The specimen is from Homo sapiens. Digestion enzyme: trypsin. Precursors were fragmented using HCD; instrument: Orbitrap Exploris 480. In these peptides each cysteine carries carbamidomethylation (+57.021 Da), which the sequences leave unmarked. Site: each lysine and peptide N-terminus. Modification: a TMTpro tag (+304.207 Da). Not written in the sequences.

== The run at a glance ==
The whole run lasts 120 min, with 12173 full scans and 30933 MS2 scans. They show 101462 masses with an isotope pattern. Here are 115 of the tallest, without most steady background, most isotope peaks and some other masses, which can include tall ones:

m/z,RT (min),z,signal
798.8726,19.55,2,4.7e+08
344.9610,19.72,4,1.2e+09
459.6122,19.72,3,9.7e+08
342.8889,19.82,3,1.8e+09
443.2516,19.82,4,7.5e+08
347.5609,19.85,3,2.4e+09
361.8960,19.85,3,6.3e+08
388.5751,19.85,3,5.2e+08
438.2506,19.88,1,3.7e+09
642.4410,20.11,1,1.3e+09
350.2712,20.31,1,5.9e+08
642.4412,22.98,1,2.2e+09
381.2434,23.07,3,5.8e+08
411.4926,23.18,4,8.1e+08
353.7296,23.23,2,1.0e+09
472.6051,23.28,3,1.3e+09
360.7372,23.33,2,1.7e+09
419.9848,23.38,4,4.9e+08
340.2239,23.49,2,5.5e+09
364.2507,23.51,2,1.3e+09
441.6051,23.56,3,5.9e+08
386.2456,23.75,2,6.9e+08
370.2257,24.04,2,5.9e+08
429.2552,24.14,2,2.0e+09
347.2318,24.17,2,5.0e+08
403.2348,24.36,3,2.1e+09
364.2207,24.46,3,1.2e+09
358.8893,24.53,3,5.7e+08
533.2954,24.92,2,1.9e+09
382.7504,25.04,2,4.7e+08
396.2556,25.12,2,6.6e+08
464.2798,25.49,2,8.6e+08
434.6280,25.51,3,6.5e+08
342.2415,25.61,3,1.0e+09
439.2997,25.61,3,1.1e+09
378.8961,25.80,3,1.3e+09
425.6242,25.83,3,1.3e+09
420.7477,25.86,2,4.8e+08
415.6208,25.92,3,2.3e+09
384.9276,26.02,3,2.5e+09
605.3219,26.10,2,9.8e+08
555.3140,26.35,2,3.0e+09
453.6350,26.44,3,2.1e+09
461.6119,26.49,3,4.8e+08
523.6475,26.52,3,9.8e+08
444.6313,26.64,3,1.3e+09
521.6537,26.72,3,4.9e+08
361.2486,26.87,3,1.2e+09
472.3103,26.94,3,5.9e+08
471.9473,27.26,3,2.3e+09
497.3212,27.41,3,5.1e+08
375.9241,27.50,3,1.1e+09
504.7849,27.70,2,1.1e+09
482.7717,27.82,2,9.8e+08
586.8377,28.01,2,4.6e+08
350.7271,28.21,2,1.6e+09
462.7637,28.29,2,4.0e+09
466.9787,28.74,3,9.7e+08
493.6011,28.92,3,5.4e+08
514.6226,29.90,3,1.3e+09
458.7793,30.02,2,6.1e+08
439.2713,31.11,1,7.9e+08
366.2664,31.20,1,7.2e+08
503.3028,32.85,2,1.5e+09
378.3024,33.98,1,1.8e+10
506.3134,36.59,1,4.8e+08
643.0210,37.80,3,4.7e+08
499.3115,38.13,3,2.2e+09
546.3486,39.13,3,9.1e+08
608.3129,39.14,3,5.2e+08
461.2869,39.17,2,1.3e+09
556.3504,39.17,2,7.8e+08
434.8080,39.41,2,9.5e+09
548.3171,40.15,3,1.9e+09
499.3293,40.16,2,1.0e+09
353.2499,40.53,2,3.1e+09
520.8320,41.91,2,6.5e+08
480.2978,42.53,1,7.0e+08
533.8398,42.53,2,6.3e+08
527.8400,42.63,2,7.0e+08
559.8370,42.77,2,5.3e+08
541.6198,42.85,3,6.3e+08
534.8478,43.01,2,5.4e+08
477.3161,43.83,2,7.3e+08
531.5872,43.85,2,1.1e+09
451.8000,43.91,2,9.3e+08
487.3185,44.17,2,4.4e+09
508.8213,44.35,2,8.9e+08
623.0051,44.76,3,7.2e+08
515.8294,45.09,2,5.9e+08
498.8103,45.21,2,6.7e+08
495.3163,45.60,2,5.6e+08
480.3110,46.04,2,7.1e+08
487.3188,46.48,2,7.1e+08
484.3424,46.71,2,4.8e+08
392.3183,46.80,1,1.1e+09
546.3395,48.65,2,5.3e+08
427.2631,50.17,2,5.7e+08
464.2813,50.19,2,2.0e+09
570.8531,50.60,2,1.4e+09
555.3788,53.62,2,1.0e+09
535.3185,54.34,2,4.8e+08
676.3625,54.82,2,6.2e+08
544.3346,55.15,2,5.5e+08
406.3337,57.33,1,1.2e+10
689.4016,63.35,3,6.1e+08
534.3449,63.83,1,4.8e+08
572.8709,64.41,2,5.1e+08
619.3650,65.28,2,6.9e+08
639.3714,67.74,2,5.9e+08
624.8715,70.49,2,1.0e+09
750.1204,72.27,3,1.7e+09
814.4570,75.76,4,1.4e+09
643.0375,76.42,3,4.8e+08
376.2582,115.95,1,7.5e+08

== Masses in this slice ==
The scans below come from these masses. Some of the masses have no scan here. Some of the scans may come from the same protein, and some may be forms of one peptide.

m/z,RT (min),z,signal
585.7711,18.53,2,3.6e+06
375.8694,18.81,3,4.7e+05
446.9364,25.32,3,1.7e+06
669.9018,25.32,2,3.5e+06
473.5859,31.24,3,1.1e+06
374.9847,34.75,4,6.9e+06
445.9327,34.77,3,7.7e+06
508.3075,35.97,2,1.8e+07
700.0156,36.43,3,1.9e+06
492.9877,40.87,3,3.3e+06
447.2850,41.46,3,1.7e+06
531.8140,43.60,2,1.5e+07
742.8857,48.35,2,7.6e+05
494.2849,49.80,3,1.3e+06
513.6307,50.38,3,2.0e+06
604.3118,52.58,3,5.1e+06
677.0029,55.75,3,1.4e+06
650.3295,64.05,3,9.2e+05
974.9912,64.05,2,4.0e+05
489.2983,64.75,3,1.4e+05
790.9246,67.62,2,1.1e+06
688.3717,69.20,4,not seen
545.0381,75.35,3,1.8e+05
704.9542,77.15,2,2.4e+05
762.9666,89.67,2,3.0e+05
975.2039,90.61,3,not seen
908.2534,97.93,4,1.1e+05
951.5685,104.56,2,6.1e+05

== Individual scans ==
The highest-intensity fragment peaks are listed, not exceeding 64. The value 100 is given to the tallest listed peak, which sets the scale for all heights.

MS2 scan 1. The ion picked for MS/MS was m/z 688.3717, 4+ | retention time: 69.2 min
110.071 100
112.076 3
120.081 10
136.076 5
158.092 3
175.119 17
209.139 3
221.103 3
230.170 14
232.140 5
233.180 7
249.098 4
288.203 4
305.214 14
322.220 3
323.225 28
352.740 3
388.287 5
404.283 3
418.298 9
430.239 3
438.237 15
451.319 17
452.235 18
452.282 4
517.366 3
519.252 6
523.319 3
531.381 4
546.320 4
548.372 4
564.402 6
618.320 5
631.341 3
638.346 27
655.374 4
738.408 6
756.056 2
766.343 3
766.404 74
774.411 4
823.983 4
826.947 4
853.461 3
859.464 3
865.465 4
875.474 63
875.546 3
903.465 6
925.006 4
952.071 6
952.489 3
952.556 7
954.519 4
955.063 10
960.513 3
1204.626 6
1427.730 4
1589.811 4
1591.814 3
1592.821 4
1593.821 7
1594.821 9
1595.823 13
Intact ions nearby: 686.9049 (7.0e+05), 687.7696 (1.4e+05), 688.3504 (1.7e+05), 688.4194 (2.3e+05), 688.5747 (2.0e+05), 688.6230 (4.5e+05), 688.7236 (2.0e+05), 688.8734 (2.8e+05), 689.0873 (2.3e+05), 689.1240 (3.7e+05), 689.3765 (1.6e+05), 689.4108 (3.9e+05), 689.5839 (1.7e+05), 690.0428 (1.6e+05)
Assigned peaks: none made
Proposed peptides: unknown

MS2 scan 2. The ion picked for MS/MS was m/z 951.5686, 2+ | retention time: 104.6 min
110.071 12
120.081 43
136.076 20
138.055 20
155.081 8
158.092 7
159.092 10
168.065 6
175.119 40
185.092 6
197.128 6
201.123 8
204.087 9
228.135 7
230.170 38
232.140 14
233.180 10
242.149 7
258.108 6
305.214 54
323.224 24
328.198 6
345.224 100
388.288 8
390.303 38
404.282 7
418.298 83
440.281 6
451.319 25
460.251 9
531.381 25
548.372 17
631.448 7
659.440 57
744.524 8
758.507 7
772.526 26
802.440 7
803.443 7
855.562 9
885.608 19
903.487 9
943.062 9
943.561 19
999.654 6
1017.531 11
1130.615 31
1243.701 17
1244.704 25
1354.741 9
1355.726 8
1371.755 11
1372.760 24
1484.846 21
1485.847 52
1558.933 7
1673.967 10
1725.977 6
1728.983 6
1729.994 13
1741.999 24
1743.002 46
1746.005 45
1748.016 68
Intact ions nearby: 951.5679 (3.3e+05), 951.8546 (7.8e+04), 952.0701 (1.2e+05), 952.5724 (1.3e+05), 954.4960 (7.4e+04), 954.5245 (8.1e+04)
Assigned peaks: 345.22 -> y3; 418.30 -> b1; 659.44 -> b3; 305.21 -> tag ion; 175.12 -> y1; 390.30 -> a1; 1130.62 -> y10; 772.53 -> b4; 531.38 -> b2; 1244.70 -> y11 M+1; 1484.85 -> y13; 885.61 -> b5; 943.56 -> precursor-NH3^2 M+1; 1243.70 -> y11; 232.14 -> y2; 1371.76 -> y12; 1017.53 -> y9; 903.49 -> y8; 460.25 -> y4; 943.06 -> precursor-NH3^2; 1354.74 -> y12-NH3; 744.52 -> a4; 242.15 -> int(LQ); 631.45 -> a3; 802.44 -> y7; 228.14 -> int(LN); 158.09 -> y1-NH3; 999.65 -> b6; 328.20 -> y3-NH3
Proposed peptides:
* ILQILNTQITDIGR (99%)

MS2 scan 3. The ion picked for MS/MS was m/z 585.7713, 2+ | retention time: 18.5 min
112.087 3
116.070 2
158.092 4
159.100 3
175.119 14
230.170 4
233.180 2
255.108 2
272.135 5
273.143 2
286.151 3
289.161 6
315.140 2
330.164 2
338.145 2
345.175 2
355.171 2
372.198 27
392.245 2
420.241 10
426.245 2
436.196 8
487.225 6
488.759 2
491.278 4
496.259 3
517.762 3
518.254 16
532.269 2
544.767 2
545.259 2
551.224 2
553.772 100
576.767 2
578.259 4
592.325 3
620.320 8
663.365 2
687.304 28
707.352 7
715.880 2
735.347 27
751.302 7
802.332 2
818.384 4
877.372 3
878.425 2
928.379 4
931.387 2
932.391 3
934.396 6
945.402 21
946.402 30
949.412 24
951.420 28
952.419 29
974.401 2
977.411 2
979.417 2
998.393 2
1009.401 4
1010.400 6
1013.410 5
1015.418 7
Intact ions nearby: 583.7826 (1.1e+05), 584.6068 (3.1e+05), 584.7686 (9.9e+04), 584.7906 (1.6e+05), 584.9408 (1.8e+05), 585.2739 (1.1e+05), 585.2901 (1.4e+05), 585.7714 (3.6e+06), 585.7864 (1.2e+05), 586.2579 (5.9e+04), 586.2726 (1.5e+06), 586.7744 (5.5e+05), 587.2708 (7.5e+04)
Assigned peaks: 553.77 -> precursor-CH4SO^2; 687.30 -> y6-CH4SO; 372.20 -> y3-CH4SO; 735.35 -> b4; 175.12 -> y1; 420.24 -> b1; 620.32 -> b3; 436.20 -> y3; 707.35 -> a4; 751.30 -> y6; 487.23 -> y4-CH4SO; 289.16 -> y2; 272.14 -> y2-NH3; 491.28 -> b2; 158.09 -> y1-NH3; 818.38 -> b5-CH4SO; 592.33 -> a3; 112.09 -> immonium R-NH3; 576.77 -> precursor-H2O^2; 551.22 -> y4; 392.25 -> a1
Proposed peptides:
* DAEDM[+15.9949]NR (99%)

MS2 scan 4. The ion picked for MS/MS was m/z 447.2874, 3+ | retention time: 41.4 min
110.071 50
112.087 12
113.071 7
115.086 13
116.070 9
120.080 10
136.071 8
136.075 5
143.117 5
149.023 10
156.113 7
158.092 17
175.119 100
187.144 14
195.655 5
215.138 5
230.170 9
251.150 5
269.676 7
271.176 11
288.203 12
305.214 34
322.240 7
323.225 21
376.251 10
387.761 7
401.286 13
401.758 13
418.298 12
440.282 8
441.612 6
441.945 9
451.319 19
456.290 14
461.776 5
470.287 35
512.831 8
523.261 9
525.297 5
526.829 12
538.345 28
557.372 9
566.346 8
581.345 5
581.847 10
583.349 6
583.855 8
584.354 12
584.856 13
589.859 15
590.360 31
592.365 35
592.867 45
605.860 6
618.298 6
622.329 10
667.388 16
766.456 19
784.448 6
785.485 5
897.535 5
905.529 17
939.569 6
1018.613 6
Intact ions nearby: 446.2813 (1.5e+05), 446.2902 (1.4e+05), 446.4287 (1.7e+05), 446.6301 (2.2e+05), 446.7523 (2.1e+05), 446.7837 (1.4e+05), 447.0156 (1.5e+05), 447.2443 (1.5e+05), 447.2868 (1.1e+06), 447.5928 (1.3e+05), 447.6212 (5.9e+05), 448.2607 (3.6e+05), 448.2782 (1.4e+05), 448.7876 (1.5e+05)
Assigned peaks: 175.12 -> y1; 110.07 -> immonium H; 470.29 -> b5^2; 305.21 -> tag ion; 538.35 -> y4; 766.46 -> y6; 158.09 -> y1-NH3; 905.53 -> y7-NH3; 667.39 -> y5; 401.29 -> y3; 401.76 -> b4^2; 288.20 -> y2; 418.30 -> b1; 112.09 -> immonium R-NH3; 526.83 -> b6^2; 271.18 -> y2-NH3; 441.95 -> precursor-NH3^3 M+1; 557.37 -> b2-NH3; 269.68 -> y4^2; 441.61 -> precursor-NH3^3; 939.57 -> b5; 251.15 -> int(HI); 785.49 -> b4-NH3
Proposed peptides:
* IRVEHIIR (99%)

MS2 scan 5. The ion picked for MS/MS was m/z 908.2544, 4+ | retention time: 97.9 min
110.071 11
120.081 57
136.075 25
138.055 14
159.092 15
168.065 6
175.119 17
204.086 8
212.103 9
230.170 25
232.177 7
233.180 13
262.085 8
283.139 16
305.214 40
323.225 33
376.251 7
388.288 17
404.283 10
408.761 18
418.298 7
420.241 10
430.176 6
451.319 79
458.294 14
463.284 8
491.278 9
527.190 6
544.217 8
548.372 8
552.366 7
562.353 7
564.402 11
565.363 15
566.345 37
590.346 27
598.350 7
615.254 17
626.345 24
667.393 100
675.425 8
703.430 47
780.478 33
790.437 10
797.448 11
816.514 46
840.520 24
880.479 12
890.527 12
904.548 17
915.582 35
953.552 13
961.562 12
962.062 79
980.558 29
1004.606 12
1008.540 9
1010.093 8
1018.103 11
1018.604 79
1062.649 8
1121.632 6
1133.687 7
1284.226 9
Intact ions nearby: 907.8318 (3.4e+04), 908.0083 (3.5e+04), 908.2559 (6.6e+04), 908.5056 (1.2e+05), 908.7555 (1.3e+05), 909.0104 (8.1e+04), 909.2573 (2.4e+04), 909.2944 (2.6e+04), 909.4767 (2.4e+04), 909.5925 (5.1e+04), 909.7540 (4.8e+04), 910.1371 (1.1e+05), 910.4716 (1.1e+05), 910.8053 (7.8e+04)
Assigned peaks: 667.39 -> y3; 1018.60 -> b13^2; 962.06 -> b12^2; 451.32 -> y1; 120.08 -> immonium F; 703.43 -> b4; 816.51 -> b5; 305.21 -> tag ion; 566.35 -> y2; 915.58 -> b6; 780.48 -> y4; 980.56 -> y6; 590.35 -> b3; 840.52 -> b10^2; 615.25 -> int(PNAM[+15.9949]NA); 904.55 -> b11^2; 283.14 -> int(PNA); 953.55 -> b12-NH3^2; 420.24 -> b1; 790.44 -> int(NKQD); 212.10 -> int(PN); 491.28 -> b2; 544.22 -> int(PNAM[+15.9949]N); 463.28 -> a2; 1010.09 -> b13-NH3^2; 1062.65 -> b7; 262.09 -> int(M[+15.9949]N); 562.35 -> a3; 1133.69 -> b8; 430.18 -> int(PNAM[+15.9949])
Proposed peptides:
* DAVLLVFANKQDLPNAM[+15.9949]NAAEITDK (99%)

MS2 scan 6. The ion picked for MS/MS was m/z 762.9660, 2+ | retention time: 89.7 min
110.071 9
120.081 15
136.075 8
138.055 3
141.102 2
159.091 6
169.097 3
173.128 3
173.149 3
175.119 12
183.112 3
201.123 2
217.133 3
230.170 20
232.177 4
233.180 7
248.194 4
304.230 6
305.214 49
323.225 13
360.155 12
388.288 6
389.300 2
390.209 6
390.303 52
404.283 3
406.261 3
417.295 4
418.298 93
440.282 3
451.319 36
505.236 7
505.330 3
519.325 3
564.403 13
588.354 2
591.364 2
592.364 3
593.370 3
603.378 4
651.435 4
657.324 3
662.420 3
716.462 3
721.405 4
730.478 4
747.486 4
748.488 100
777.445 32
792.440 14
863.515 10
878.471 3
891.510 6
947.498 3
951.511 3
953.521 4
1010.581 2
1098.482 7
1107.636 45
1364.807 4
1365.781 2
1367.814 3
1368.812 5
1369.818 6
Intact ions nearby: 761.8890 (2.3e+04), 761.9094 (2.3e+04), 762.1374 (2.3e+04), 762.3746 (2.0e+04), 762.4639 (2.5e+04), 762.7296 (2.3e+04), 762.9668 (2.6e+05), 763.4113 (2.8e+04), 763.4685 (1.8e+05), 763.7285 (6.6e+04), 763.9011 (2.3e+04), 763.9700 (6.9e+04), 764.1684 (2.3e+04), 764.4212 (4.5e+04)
Assigned peaks: 748.49 -> y4; 418.30 -> b1; 390.30 -> a1; 305.21 -> tag ion; 1107.64 -> y7; 451.32 -> y1; 777.45 -> b4; 120.08 -> immonium F; 564.40 -> y2; 360.16 -> int(PFD); 863.52 -> y5; 651.44 -> y3; 730.48 -> y4-H2O; 173.13 -> int(SL-CO); 662.42 -> b3; 183.11 -> int(SL-H2O); 657.32 -> int(PFDPSL); 201.12 -> int(SL); 1010.58 -> y6
Proposed peptides:
* IPFDPSLK (98%)

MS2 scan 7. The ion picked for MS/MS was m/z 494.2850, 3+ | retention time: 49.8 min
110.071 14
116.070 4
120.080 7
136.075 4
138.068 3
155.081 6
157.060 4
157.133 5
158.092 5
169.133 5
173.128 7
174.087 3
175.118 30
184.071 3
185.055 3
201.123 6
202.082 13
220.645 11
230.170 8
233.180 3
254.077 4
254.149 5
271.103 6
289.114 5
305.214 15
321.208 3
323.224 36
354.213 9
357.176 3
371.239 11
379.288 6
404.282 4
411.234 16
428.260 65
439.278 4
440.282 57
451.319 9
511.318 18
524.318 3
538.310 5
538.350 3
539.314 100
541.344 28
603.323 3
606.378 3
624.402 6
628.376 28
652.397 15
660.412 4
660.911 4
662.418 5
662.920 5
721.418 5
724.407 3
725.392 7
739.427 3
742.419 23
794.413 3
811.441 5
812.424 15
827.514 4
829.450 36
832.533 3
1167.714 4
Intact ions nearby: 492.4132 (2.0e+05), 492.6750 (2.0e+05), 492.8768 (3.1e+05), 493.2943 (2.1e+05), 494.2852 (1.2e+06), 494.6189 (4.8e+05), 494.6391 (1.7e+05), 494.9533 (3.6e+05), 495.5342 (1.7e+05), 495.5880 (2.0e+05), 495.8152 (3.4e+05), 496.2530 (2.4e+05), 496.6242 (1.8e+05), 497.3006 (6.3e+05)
Assigned peaks: 539.31 -> b2; 428.26 -> y4; 440.28 -> a1; 829.45 -> y8; 175.12 -> y1; 628.38 -> y6; 541.34 -> y5; 742.42 -> y7; 511.32 -> a2; 411.23 -> y4-NH3; 305.21 -> tag ion; 812.42 -> y8-NH3; 652.40 -> b3; 202.08 -> int(SN); 371.24 -> y3; 354.21 -> y3-NH3; 725.39 -> y7-NH3; 173.13 -> int(LS-CO); 201.12 -> int(LS); 155.08 -> int(GP); 624.40 -> a3; 271.10 -> int(SNS-H2O); 811.44 -> y8-H2O; 721.42 -> b4-H2O; 289.11 -> int(SNS); 158.09 -> y1-NH3; 254.15 -> int(GPV); 136.08 -> immonium Y; 739.43 -> b4; 524.32 -> y5-NH3; 724.41 -> y7-H2O; 184.07 -> int(SN-H2O); 174.09 -> int(SN-CO)
Proposed peptides:
* YALSNSIGPVR (99%)

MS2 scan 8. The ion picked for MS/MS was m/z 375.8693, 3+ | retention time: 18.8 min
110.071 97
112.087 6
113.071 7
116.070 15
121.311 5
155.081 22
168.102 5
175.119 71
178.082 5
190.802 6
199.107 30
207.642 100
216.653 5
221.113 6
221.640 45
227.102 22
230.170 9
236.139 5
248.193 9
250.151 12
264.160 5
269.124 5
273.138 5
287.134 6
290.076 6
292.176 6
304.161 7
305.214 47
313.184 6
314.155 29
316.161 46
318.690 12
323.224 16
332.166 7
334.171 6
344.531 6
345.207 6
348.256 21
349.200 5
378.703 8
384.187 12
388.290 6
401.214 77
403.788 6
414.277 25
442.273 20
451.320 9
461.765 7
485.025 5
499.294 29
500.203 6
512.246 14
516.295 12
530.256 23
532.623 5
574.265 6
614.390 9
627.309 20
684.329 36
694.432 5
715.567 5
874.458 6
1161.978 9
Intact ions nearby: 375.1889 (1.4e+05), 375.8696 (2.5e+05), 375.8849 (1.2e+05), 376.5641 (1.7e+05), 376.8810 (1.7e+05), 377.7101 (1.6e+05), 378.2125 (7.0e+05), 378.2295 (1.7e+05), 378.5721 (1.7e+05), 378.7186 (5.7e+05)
Assigned peaks: 110.07 -> immonium H; 401.21 -> y3; 175.12 -> y1; 305.21 -> tag ion; 221.64 -> b1^2; 684.33 -> y6; 199.11 -> int(PE-CO); 314.16 -> y5^2; 499.29 -> b2; 414.28 -> a1; 530.26 -> y4; 155.08 -> int(GP); 227.10 -> int(PE); 627.31 -> y5; 442.27 -> b1; 512.25 -> y4-H2O; 384.19 -> y3-NH3; 250.15 -> b2^2; 304.16 -> y2; 112.09 -> immonium R-NH3; 287.13 -> y2-NH3
Proposed peptides:
* HGPEPER (99%)

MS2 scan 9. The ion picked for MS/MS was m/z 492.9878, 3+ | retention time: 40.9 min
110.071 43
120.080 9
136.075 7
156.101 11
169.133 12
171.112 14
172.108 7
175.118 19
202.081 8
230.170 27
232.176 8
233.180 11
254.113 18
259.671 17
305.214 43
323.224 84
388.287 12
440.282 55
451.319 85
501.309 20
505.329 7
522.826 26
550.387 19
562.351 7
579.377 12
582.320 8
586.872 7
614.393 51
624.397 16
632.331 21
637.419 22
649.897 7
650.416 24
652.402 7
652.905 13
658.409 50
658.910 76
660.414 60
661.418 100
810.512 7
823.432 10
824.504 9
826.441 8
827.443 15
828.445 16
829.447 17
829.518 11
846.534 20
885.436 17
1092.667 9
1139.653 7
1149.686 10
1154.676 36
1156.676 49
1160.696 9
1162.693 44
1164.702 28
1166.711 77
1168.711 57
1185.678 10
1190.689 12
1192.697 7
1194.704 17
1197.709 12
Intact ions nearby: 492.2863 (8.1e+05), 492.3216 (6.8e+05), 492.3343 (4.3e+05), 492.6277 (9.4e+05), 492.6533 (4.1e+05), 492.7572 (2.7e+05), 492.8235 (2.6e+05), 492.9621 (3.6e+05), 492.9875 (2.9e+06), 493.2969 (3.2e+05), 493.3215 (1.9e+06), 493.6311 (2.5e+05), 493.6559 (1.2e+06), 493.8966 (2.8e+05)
Assigned peaks: 451.32 -> y1; 614.39 -> b3-NH3; 305.21 -> tag ion; 650.42 -> y3; 846.53 -> y5; 501.31 -> b2-NH3; 259.67 -> b2^2; 579.38 -> y2; 810.51 -> b5-NH3; 562.35 -> y2-NH3
Proposed peptides:
* GRIPVAQK (99%)

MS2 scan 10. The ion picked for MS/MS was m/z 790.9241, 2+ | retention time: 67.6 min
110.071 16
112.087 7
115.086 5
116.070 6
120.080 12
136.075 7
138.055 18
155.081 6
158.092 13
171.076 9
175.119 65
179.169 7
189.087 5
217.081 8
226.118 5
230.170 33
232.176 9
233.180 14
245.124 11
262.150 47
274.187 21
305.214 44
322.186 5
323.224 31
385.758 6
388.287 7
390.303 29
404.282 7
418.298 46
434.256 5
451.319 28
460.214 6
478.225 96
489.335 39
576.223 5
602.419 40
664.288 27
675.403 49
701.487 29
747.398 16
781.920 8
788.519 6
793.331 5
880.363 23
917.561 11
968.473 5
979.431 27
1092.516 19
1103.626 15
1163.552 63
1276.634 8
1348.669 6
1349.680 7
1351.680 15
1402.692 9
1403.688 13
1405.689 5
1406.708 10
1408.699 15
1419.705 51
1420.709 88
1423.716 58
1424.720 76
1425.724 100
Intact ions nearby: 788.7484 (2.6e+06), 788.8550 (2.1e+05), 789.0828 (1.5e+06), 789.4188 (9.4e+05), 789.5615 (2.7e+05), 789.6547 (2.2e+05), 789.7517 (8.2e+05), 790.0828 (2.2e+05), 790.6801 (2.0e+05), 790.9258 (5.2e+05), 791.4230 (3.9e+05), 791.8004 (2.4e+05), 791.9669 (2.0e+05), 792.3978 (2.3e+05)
Assigned peaks: 478.23 -> y4; 175.12 -> y1; 1163.55 -> y11; 262.15 -> y2; 418.30 -> b1; 305.21 -> tag ion; 602.42 -> b3; 489.34 -> b2; 701.49 -> b4; 390.30 -> a1; 979.43 -> y9; 664.29 -> y6; 880.36 -> y8; 1092.52 -> y10; 1103.63 -> b8; 158.09 -> y1-NH3; 917.56 -> b6; 245.12 -> y2-NH3; 217.08 -> int(SE); 781.92 -> precursor-H2O^2; 112.09 -> immonium R-NH3; 788.52 -> b5; 460.21 -> y4-H2O; 793.33 -> y7; 189.09 -> int(SE-CO); 576.22 -> y5-NH3
Proposed peptides:
* IALVSEADSESR (99%)

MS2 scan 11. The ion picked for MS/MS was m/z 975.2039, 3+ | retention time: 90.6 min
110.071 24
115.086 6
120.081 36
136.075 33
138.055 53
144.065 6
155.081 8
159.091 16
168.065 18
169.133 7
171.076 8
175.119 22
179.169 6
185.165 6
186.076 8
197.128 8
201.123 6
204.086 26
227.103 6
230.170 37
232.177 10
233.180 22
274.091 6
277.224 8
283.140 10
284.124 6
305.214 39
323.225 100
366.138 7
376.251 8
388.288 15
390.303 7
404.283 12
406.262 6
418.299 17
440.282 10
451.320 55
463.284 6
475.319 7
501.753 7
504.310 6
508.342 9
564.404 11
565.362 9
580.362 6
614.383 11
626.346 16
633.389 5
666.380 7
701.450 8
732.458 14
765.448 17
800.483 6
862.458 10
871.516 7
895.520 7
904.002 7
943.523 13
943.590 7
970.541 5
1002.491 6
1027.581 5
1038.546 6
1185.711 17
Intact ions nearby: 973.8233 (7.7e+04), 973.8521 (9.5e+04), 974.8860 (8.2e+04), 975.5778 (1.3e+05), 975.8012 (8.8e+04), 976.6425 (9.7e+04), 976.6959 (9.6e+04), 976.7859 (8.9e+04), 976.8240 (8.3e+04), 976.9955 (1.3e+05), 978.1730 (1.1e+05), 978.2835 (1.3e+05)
Assigned peaks: none made
Proposed peptides: no confident match

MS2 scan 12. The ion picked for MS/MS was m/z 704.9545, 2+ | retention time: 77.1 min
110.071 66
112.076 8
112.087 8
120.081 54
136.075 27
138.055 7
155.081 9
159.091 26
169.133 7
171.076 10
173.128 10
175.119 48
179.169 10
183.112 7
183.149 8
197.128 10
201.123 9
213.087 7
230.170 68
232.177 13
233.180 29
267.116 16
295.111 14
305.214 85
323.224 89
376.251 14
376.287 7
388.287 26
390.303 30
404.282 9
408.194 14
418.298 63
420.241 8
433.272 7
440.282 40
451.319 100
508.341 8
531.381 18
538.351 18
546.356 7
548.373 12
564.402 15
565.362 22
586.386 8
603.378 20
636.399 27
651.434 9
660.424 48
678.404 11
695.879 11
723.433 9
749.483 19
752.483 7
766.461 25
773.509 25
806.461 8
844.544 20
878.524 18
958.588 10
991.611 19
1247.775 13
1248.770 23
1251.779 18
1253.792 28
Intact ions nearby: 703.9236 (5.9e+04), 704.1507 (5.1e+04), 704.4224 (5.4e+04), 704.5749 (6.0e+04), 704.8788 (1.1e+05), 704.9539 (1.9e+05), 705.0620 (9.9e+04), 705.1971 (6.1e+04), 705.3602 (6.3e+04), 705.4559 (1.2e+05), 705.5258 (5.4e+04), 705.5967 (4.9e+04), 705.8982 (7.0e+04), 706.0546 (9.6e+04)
Assigned peaks: 451.32 -> y1; 305.21 -> tag ion; 418.30 -> b1; 660.42 -> b3; 390.30 -> a1; 636.40 -> y3; 773.51 -> b4; 565.36 -> y2; 844.54 -> b5; 991.61 -> y6; 749.48 -> y4; 531.38 -> b2; 878.52 -> y5; 958.59 -> b6
Proposed peptides:
* IIEIANK (98%)

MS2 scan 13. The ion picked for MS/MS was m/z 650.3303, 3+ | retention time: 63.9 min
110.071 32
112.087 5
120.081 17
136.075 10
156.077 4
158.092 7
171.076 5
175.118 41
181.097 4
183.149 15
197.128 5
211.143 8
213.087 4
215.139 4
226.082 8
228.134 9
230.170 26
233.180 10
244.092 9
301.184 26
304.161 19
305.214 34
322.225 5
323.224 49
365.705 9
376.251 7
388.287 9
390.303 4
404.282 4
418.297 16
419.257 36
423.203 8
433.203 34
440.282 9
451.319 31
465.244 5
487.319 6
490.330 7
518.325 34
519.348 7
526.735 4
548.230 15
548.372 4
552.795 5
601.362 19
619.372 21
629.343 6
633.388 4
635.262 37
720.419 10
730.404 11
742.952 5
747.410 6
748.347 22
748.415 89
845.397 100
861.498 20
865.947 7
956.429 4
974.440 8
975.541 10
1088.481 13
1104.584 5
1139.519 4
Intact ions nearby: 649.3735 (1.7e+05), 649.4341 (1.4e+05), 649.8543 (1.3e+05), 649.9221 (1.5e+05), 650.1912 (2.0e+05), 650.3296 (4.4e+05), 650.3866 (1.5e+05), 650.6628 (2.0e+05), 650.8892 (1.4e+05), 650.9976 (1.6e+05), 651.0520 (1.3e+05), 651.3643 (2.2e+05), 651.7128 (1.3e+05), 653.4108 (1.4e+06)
Assigned peaks: 845.40 -> y7; 748.42 -> b4; 175.12 -> y1; 635.26 -> y5; 419.26 -> b1; 305.21 -> tag ion; 433.20 -> y3; 518.33 -> b2; 748.35 -> y6; 619.37 -> b3; 861.50 -> b5; 601.36 -> b3-H2O; 304.16 -> y2; 183.15 -> int(PL-CO); 548.23 -> y4; 1088.48 -> y9; 730.40 -> b4-H2O; 975.54 -> b6; 720.42 -> a4; 228.13 -> int(LN); 244.09 -> int(NE); 423.20 -> y7^2; 211.14 -> int(PL); 974.44 -> y8; 226.08 -> int(NE-H2O); 490.33 -> a2; 158.09 -> y1-NH3; 1104.58 -> b7; 112.09 -> immonium R-NH3; 956.43 -> y8-H2O
Proposed peptides:
* NVTELNEPLSN[+0.9840]EER (99%)

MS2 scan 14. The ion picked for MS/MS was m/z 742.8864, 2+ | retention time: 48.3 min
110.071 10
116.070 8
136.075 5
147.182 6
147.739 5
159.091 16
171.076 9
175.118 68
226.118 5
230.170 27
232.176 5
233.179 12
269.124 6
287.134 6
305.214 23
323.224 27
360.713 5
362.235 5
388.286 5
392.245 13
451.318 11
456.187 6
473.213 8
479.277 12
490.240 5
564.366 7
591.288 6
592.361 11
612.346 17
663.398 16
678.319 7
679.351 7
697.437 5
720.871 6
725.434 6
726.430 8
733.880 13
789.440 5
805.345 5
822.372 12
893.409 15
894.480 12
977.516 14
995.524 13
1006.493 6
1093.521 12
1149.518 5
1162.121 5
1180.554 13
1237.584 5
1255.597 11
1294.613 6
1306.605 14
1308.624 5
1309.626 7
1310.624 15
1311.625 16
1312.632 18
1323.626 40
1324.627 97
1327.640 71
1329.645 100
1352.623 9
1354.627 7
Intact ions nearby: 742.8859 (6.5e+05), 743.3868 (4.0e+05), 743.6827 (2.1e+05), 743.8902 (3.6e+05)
Assigned peaks: 175.12 -> y1; 305.21 -> tag ion; 159.09 -> immonium W; 663.40 -> b4; 893.41 -> y8; 977.52 -> b8-H2O; 392.25 -> b1; 995.52 -> b8; 733.88 -> precursor-H2O^2; 479.28 -> b2; 1093.52 -> y10; 894.48 -> b7; 822.37 -> y7; 592.36 -> b3; 473.21 -> y3-NH3; 564.37 -> a3; 678.32 -> y5; 1006.49 -> y9; 591.29 -> y4; 287.13 -> y2-NH3; 805.35 -> y7-NH3; 490.24 -> y3; 789.44 -> b6-H2O
Proposed peptides:
* SSIAGSSTWER (99%)

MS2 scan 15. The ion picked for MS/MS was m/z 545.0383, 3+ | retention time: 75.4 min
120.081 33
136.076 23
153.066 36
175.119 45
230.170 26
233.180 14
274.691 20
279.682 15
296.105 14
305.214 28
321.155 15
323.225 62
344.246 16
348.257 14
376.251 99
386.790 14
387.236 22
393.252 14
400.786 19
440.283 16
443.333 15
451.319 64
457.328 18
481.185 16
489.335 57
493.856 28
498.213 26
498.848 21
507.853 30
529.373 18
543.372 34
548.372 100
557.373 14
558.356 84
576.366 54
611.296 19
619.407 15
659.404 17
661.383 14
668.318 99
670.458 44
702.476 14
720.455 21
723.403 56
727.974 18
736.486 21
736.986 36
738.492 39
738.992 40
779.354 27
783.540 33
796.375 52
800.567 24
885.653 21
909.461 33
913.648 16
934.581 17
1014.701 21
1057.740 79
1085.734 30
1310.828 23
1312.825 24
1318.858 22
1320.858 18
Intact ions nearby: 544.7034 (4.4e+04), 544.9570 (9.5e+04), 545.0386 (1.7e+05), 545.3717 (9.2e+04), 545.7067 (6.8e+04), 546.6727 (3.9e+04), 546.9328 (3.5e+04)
Assigned peaks: 548.37 -> y2; 1057.74 -> a7; 451.32 -> y1; 670.46 -> b3-NH3; 543.37 -> b7^2; 783.54 -> b4-NH3; 1085.73 -> b7; 507.85 -> b6^2; 305.21 -> tag ion; 800.57 -> b4; 1014.70 -> b6; 885.65 -> a5; 720.46 -> y4; 498.85 -> b6-H2O^2; 274.69 -> y2^2; 400.79 -> b4^2; 457.33 -> b5^2; 344.25 -> b3^2; 913.65 -> b5; 619.41 -> y3; 557.37 -> b2-NH3
Proposed peptides:
* RLLLITAPK (99%)

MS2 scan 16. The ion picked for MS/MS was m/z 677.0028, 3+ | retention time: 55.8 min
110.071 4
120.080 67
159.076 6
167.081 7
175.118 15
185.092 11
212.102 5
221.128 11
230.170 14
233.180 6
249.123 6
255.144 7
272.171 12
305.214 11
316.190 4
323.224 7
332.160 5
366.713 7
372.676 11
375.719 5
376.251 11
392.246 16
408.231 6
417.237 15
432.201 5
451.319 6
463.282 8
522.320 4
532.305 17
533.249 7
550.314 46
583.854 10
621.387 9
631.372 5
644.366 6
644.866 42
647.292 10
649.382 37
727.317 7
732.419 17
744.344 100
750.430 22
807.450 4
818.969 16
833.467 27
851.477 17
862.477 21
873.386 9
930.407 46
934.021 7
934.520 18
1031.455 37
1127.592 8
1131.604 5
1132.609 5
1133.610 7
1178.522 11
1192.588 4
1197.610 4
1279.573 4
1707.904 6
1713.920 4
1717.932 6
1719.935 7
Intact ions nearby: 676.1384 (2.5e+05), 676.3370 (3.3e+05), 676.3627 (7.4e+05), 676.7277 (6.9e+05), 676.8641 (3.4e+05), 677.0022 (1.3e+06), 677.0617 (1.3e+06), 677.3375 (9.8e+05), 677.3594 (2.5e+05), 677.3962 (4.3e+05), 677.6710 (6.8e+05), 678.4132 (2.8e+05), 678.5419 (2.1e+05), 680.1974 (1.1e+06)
Assigned peaks: 744.34 -> y6; 120.08 -> immonium F; 550.31 -> b3; 930.41 -> y8; 649.38 -> b4; 1031.46 -> y9; 833.47 -> b6-H2O; 750.43 -> b5; 532.31 -> b3-H2O; 851.48 -> b6; 732.42 -> b5-H2O; 175.12 -> y1; 272.17 -> y2; 221.13 -> int(TF-CO); 1178.52 -> y10; 376.25 -> b1; 305.21 -> tag ion; 372.68 -> y6^2; 647.29 -> y5; 873.39 -> y7; 621.39 -> a4; 463.28 -> b2; 727.32 -> y6-NH3; 533.25 -> y4; 255.14 -> y2-NH3; 249.12 -> int(TF); 159.08 -> int(TG); 432.20 -> y3; 631.37 -> b4-H2O; 212.10 -> int(PN); 522.32 -> a3; 1279.57 -> y11
Proposed peptides:
* ASSVTTFTGEPNTCPR (99%)

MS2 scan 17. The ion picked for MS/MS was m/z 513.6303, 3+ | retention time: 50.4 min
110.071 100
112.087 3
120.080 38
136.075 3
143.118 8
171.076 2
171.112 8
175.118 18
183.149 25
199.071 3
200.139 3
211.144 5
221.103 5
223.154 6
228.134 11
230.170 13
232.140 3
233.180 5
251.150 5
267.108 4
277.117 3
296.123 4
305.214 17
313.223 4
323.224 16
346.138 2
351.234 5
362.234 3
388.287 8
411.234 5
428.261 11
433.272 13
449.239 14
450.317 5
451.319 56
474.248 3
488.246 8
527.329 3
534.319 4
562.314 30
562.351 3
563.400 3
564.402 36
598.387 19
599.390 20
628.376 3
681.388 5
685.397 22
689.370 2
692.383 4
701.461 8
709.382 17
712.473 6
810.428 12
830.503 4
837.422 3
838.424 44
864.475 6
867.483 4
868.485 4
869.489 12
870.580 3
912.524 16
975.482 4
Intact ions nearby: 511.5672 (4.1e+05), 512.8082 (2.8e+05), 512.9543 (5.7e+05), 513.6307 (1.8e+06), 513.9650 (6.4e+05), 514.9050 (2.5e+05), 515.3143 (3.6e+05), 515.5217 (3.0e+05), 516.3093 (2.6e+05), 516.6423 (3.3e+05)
Assigned peaks: 110.07 -> immonium H; 451.32 -> y1; 838.42 -> b4; 120.08 -> immonium F; 564.40 -> y2; 562.31 -> b2; 305.21 -> tag ion; 709.38 -> b3; 433.27 -> b1; 810.43 -> a4; 701.46 -> y3; 488.25 -> b5^2; 223.15 -> int(HL-CO); 681.39 -> a3; 251.15 -> int(HL); 351.23 -> y3^2; 534.32 -> a2; 830.50 -> y4; 267.11 -> int(EH); 975.48 -> b5; 277.12 -> int(EF)
Proposed peptides:
* QEFEHLK (99%)

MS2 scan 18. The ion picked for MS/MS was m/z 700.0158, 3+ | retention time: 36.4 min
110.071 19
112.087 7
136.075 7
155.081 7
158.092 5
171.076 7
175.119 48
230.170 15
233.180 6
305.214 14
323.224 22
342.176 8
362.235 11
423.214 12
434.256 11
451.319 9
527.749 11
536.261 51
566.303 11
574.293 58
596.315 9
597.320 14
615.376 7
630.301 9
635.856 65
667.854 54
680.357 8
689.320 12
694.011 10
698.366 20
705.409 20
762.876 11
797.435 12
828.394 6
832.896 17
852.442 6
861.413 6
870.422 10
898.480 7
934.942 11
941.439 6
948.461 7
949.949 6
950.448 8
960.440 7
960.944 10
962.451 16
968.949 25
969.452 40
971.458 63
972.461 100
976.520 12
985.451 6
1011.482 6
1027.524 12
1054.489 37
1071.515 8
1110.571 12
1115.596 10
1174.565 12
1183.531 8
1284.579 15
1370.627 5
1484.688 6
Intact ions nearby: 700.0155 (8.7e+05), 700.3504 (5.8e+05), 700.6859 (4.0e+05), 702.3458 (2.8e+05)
Assigned peaks: 574.29 -> y6; 536.26 -> y10^2; 175.12 -> y1; 1054.49 -> y10-NH3; 698.37 -> b3; 832.90 -> y15^2; 1284.58 -> y12-NH3; 305.21 -> tag ion; 597.32 -> b2; 689.32 -> y7; 1027.52 -> b6; 423.21 -> y8^2; 797.44 -> b4; 762.88 -> b10^2; 434.26 -> b1; 527.75 -> y10-NH3^2; 694.01 -> precursor-H2O^3; 870.42 -> b13^2; 342.18 -> y3-NH3; 1071.52 -> y10; 680.36 -> b3-H2O; 1183.53 -> y11-NH3; 112.09 -> immonium R-NH3; 898.48 -> b5; 136.08 -> immonium Y; 861.41 -> b13-H2O^2; 1484.69 -> y14-NH3; 828.39 -> y8-NH3; 158.09 -> y1-NH3
Proposed peptides:
* EYTVTEPERDGASPSR (99%)

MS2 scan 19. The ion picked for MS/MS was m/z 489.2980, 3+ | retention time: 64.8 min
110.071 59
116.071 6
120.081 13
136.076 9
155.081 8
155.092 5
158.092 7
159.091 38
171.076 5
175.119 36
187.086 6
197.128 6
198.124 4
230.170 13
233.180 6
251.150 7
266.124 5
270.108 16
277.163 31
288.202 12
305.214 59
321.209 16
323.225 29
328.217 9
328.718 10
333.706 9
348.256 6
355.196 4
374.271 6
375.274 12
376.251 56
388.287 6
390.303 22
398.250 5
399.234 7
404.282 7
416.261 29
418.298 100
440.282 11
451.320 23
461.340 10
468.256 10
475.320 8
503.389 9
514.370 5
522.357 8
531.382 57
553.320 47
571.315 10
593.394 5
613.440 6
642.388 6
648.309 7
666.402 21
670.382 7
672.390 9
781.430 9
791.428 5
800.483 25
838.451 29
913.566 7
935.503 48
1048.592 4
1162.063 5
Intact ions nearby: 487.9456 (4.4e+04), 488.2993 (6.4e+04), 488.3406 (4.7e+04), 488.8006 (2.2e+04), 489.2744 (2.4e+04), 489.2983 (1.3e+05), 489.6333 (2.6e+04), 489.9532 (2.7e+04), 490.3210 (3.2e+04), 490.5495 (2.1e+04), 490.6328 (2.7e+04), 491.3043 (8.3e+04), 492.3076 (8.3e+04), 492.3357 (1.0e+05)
Assigned peaks: 418.30 -> b1; 305.21 -> tag ion; 110.07 -> immonium H; 531.38 -> b2; 935.50 -> y8; 553.32 -> y4; 175.12 -> y1; 277.16 -> y4^2; 416.26 -> y3; 838.45 -> y7; 800.48 -> b5; 390.30 -> a1; 666.40 -> y5; 270.11 -> int(PGD); 288.20 -> y2; 468.26 -> y8^2; 333.71 -> y5^2; 503.39 -> a2; 781.43 -> y6; 155.08 -> int(PG); 251.15 -> int(IH); 158.09 -> y1-NH3; 648.31 -> int(PGDIHQ); 913.57 -> b6; 399.23 -> y3-NH3; 398.25 -> y3-H2O; 266.12 -> int(HQ); 1048.59 -> y9
Proposed peptides:
* LLPGDIHQIR (99%)

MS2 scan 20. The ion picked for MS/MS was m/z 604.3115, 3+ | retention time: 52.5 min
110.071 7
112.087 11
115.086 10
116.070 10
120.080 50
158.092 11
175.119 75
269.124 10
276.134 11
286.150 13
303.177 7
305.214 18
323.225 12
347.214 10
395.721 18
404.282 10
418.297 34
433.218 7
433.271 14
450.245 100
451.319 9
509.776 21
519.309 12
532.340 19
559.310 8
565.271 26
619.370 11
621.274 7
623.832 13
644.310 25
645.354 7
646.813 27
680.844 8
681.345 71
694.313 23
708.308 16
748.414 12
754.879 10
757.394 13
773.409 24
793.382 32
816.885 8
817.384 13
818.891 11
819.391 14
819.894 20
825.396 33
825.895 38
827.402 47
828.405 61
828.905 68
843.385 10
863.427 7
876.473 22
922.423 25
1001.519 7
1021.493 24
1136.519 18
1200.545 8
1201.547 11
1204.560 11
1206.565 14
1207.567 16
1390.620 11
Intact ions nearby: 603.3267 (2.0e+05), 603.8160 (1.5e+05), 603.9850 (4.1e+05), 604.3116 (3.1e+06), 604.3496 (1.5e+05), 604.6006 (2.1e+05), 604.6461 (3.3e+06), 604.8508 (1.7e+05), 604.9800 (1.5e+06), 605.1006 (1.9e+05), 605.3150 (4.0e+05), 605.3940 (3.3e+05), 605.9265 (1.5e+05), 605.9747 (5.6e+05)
Assigned peaks: 450.25 -> y3; 175.12 -> y1; 681.35 -> b9^2; 120.08 -> immonium F; 793.38 -> y6; 646.81 -> y10^2; 565.27 -> y4; 922.42 -> y7; 1021.49 -> y8; 773.41 -> b4-NH3; 694.31 -> y5; 509.78 -> b6^2; 1136.52 -> y9; 395.72 -> b4^2; 305.21 -> tag ion; 623.83 -> b8^2; 286.15 -> y2-NH3; 519.31 -> b2; 158.09 -> y1-NH3; 276.13 -> int(FQ); 1390.62 -> y11-NH3; 112.09 -> immonium R-NH3; 754.88 -> b10^2; 404.28 -> b1; 559.31 -> b7^2; 433.22 -> y3-NH3; 303.18 -> y2; 1001.52 -> b6-NH3
Proposed peptides:
* VDRDVEVEDFQR (99%)

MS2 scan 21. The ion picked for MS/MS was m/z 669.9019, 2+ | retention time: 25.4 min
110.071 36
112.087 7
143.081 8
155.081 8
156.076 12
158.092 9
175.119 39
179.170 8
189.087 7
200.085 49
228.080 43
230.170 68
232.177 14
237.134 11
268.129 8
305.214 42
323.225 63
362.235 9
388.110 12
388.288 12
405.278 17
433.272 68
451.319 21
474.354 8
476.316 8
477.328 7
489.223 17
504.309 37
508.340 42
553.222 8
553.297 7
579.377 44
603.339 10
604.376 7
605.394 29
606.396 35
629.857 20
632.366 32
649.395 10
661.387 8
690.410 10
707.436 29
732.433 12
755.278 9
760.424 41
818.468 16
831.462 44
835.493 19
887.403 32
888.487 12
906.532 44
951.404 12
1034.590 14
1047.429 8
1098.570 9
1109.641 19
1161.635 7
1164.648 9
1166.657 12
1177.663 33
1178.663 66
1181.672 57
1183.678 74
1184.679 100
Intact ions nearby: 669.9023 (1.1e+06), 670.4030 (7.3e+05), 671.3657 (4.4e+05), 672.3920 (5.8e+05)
Assigned peaks: 433.27 -> b1; 579.38 -> y3; 831.46 -> b5; 906.53 -> y6; 508.34 -> y2; 305.21 -> tag ion; 760.42 -> b4; 504.31 -> b2; 632.37 -> b3; 707.44 -> y4; 451.32 -> y1; 835.49 -> y5; 405.28 -> a1; 818.47 -> y5-NH3; 888.49 -> b6; 732.43 -> a4; 690.41 -> y4-NH3; 661.39 -> precursor-NH3^2; 476.32 -> a2; 604.38 -> a3
Proposed peptides:
* QAQQAGK (99%)

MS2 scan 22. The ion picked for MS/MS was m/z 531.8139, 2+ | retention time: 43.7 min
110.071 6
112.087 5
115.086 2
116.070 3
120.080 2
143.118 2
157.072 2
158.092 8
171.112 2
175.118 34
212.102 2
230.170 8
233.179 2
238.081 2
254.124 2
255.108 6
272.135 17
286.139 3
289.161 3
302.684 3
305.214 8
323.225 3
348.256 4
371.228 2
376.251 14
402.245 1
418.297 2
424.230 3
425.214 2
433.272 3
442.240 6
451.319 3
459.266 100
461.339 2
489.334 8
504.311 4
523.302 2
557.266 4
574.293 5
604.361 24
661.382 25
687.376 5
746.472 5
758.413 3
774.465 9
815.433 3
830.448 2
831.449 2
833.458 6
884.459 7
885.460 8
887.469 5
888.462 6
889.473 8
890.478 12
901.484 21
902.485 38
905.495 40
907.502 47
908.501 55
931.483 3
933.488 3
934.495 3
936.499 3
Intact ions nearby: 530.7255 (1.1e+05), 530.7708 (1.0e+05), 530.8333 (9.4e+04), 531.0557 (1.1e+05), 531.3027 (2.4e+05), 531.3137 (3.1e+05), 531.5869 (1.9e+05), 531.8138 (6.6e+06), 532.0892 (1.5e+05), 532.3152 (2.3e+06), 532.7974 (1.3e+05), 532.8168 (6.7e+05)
Assigned peaks: 459.27 -> y4; 175.12 -> y1; 661.38 -> b4; 604.36 -> b3; 272.14 -> y2-NH3; 376.25 -> b1; 774.47 -> b5; 489.33 -> b2; 158.09 -> y1-NH3; 305.21 -> tag ion; 442.24 -> y4-NH3; 112.09 -> immonium R-NH3; 574.29 -> y5; 687.38 -> y6; 746.47 -> a5; 557.27 -> y5-NH3; 348.26 -> a1; 286.14 -> int(IDG); 289.16 -> y2; 143.12 -> int(GL-CO); 523.30 -> precursor-NH3^2; 461.34 -> a2; 171.11 -> int(GL); 402.25 -> y3
Proposed peptides:
* AIDGLNR (99%)

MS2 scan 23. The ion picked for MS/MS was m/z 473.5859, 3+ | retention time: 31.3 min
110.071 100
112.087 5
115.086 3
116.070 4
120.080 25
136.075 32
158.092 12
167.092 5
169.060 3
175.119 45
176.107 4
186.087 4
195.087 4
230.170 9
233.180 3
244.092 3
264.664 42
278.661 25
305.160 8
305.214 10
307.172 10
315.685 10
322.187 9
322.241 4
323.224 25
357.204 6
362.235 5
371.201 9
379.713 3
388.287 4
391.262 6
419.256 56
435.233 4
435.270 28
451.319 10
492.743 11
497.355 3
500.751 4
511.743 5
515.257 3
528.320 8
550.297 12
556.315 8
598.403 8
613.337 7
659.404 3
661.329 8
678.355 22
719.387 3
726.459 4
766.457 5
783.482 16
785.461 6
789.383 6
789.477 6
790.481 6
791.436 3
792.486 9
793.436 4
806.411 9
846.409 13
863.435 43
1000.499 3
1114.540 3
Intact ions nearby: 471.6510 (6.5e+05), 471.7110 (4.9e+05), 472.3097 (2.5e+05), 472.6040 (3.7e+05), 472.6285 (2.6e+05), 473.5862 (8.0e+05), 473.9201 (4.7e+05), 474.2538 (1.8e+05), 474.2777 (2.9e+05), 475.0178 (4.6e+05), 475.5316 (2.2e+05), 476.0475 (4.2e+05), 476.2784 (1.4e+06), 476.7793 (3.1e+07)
Assigned peaks: 110.07 -> immonium H; 419.26 -> b2; 175.12 -> y1; 863.44 -> y7; 435.27 -> y3; 120.08 -> immonium F; 278.66 -> b3^2; 678.36 -> y5; 846.41 -> y7-NH3; 158.09 -> y1-NH3; 550.30 -> y4; 492.74 -> b7^2; 305.21 -> tag ion; 307.17 -> b4^2; 322.19 -> y2; 806.41 -> y6; 371.20 -> b5^2; 305.16 -> y2-NH3; 528.32 -> a3; 556.32 -> b3; 661.33 -> y5-NH3; 613.34 -> b4; 789.38 -> y6-NH3; 391.26 -> a2; 362.24 -> b1; 167.09 -> int(GH-CO); 112.09 -> immonium R-NH3; 195.09 -> int(GH); 186.09 -> int(GQ); 500.75 -> y8^2; 435.23 -> b6^2; 244.09 -> int(QD); 1000.50 -> y8
Proposed peptides:
* GGHGQQDLFR (99%)

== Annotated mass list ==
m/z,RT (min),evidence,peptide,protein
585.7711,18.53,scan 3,DAEDM[+15.9949]NR,LAMA4
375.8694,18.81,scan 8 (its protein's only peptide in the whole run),HGPEPER,SAMD1 (rests on one peptide)
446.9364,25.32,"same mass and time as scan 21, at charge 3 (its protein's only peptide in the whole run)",QAQQAGK,ERH (rests on one peptide)
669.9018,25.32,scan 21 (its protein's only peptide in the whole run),QAQQAGK,ERH (rests on one peptide)
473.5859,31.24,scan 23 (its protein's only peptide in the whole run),GGHGQQDLFR,TBC1D10A (rests on one peptide)
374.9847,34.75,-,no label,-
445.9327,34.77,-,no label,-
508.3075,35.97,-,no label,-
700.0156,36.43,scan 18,EYTVTEPERDGASPSR,NID1
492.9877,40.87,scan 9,GRIPVAQK,MNDA
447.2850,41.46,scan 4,IRVEHIIR,IST1
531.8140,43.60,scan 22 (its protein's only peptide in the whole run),AIDGLNR,AKR1C1 (or a close relative) (rests on one peptide)
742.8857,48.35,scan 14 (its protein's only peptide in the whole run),SSIAGSSTWER,SLC29A1 (rests on one peptide)
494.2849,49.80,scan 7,YALSNSIGPVR,NID1
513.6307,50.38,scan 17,QEFEHLK,LAMA4
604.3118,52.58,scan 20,VDRDVEVEDFQR,LAMA4
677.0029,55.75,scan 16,ASSVTTFTGEPNTCPR,CRIP2
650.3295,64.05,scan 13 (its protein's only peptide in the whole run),NVTELNEPLSN[+0.9840]EER,YWHAG (rests on one peptide)
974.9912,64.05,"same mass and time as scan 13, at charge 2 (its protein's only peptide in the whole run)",NVTELNEPLSN[+0.9840]EER,YWHAG (rests on one peptide)
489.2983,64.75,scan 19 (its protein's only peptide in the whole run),LLPGDIHQIR,DOCK1 (rests on one peptide)
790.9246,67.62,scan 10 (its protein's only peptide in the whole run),IALVSEADSESR,TMEM63A (rests on one peptide)
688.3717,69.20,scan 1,no label,-
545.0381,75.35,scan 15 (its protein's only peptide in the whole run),RLLLITAPK,CCDC80 (rests on one peptide)
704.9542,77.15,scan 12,IIEIANK,MNDA
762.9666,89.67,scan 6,IPFDPSLK,HMCN1 (or a close relative)
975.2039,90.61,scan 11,no label,-
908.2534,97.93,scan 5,DAVLLVFANKQDLPNAM[+15.9949]NAAEITDK,ARF1 (or a close relative)
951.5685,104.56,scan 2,ILQILNTQITDIGR,HMCN1

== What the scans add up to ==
- Scans 2 and 6: 2 peptides of Hemicentin-1 (HMCN1, Q96RW7). These scans cover residues 238-245 and 2927-2940 of its 5635 residues. 1 of the peptides could also come from a close relative.
- Scans 3, 17 and 20: 3 peptides of Laminin subunit alpha-4 (LAMA4, Q16363). These scans cover residues 501-507, 1379-1390 and 1480-1486 of its 1823 residues.
- Scans 7 and 18: 2 peptides of Nidogen-1 (NID1, P14543). These scans cover residues 588-603 and 651-661 of its 1247 residues.
- Scans 9 and 12: 2 peptides of Myeloid cell nuclear differentiation antigen (MNDA, P41218). These scans cover residues 128-135 and 299-305 of its 407 residues.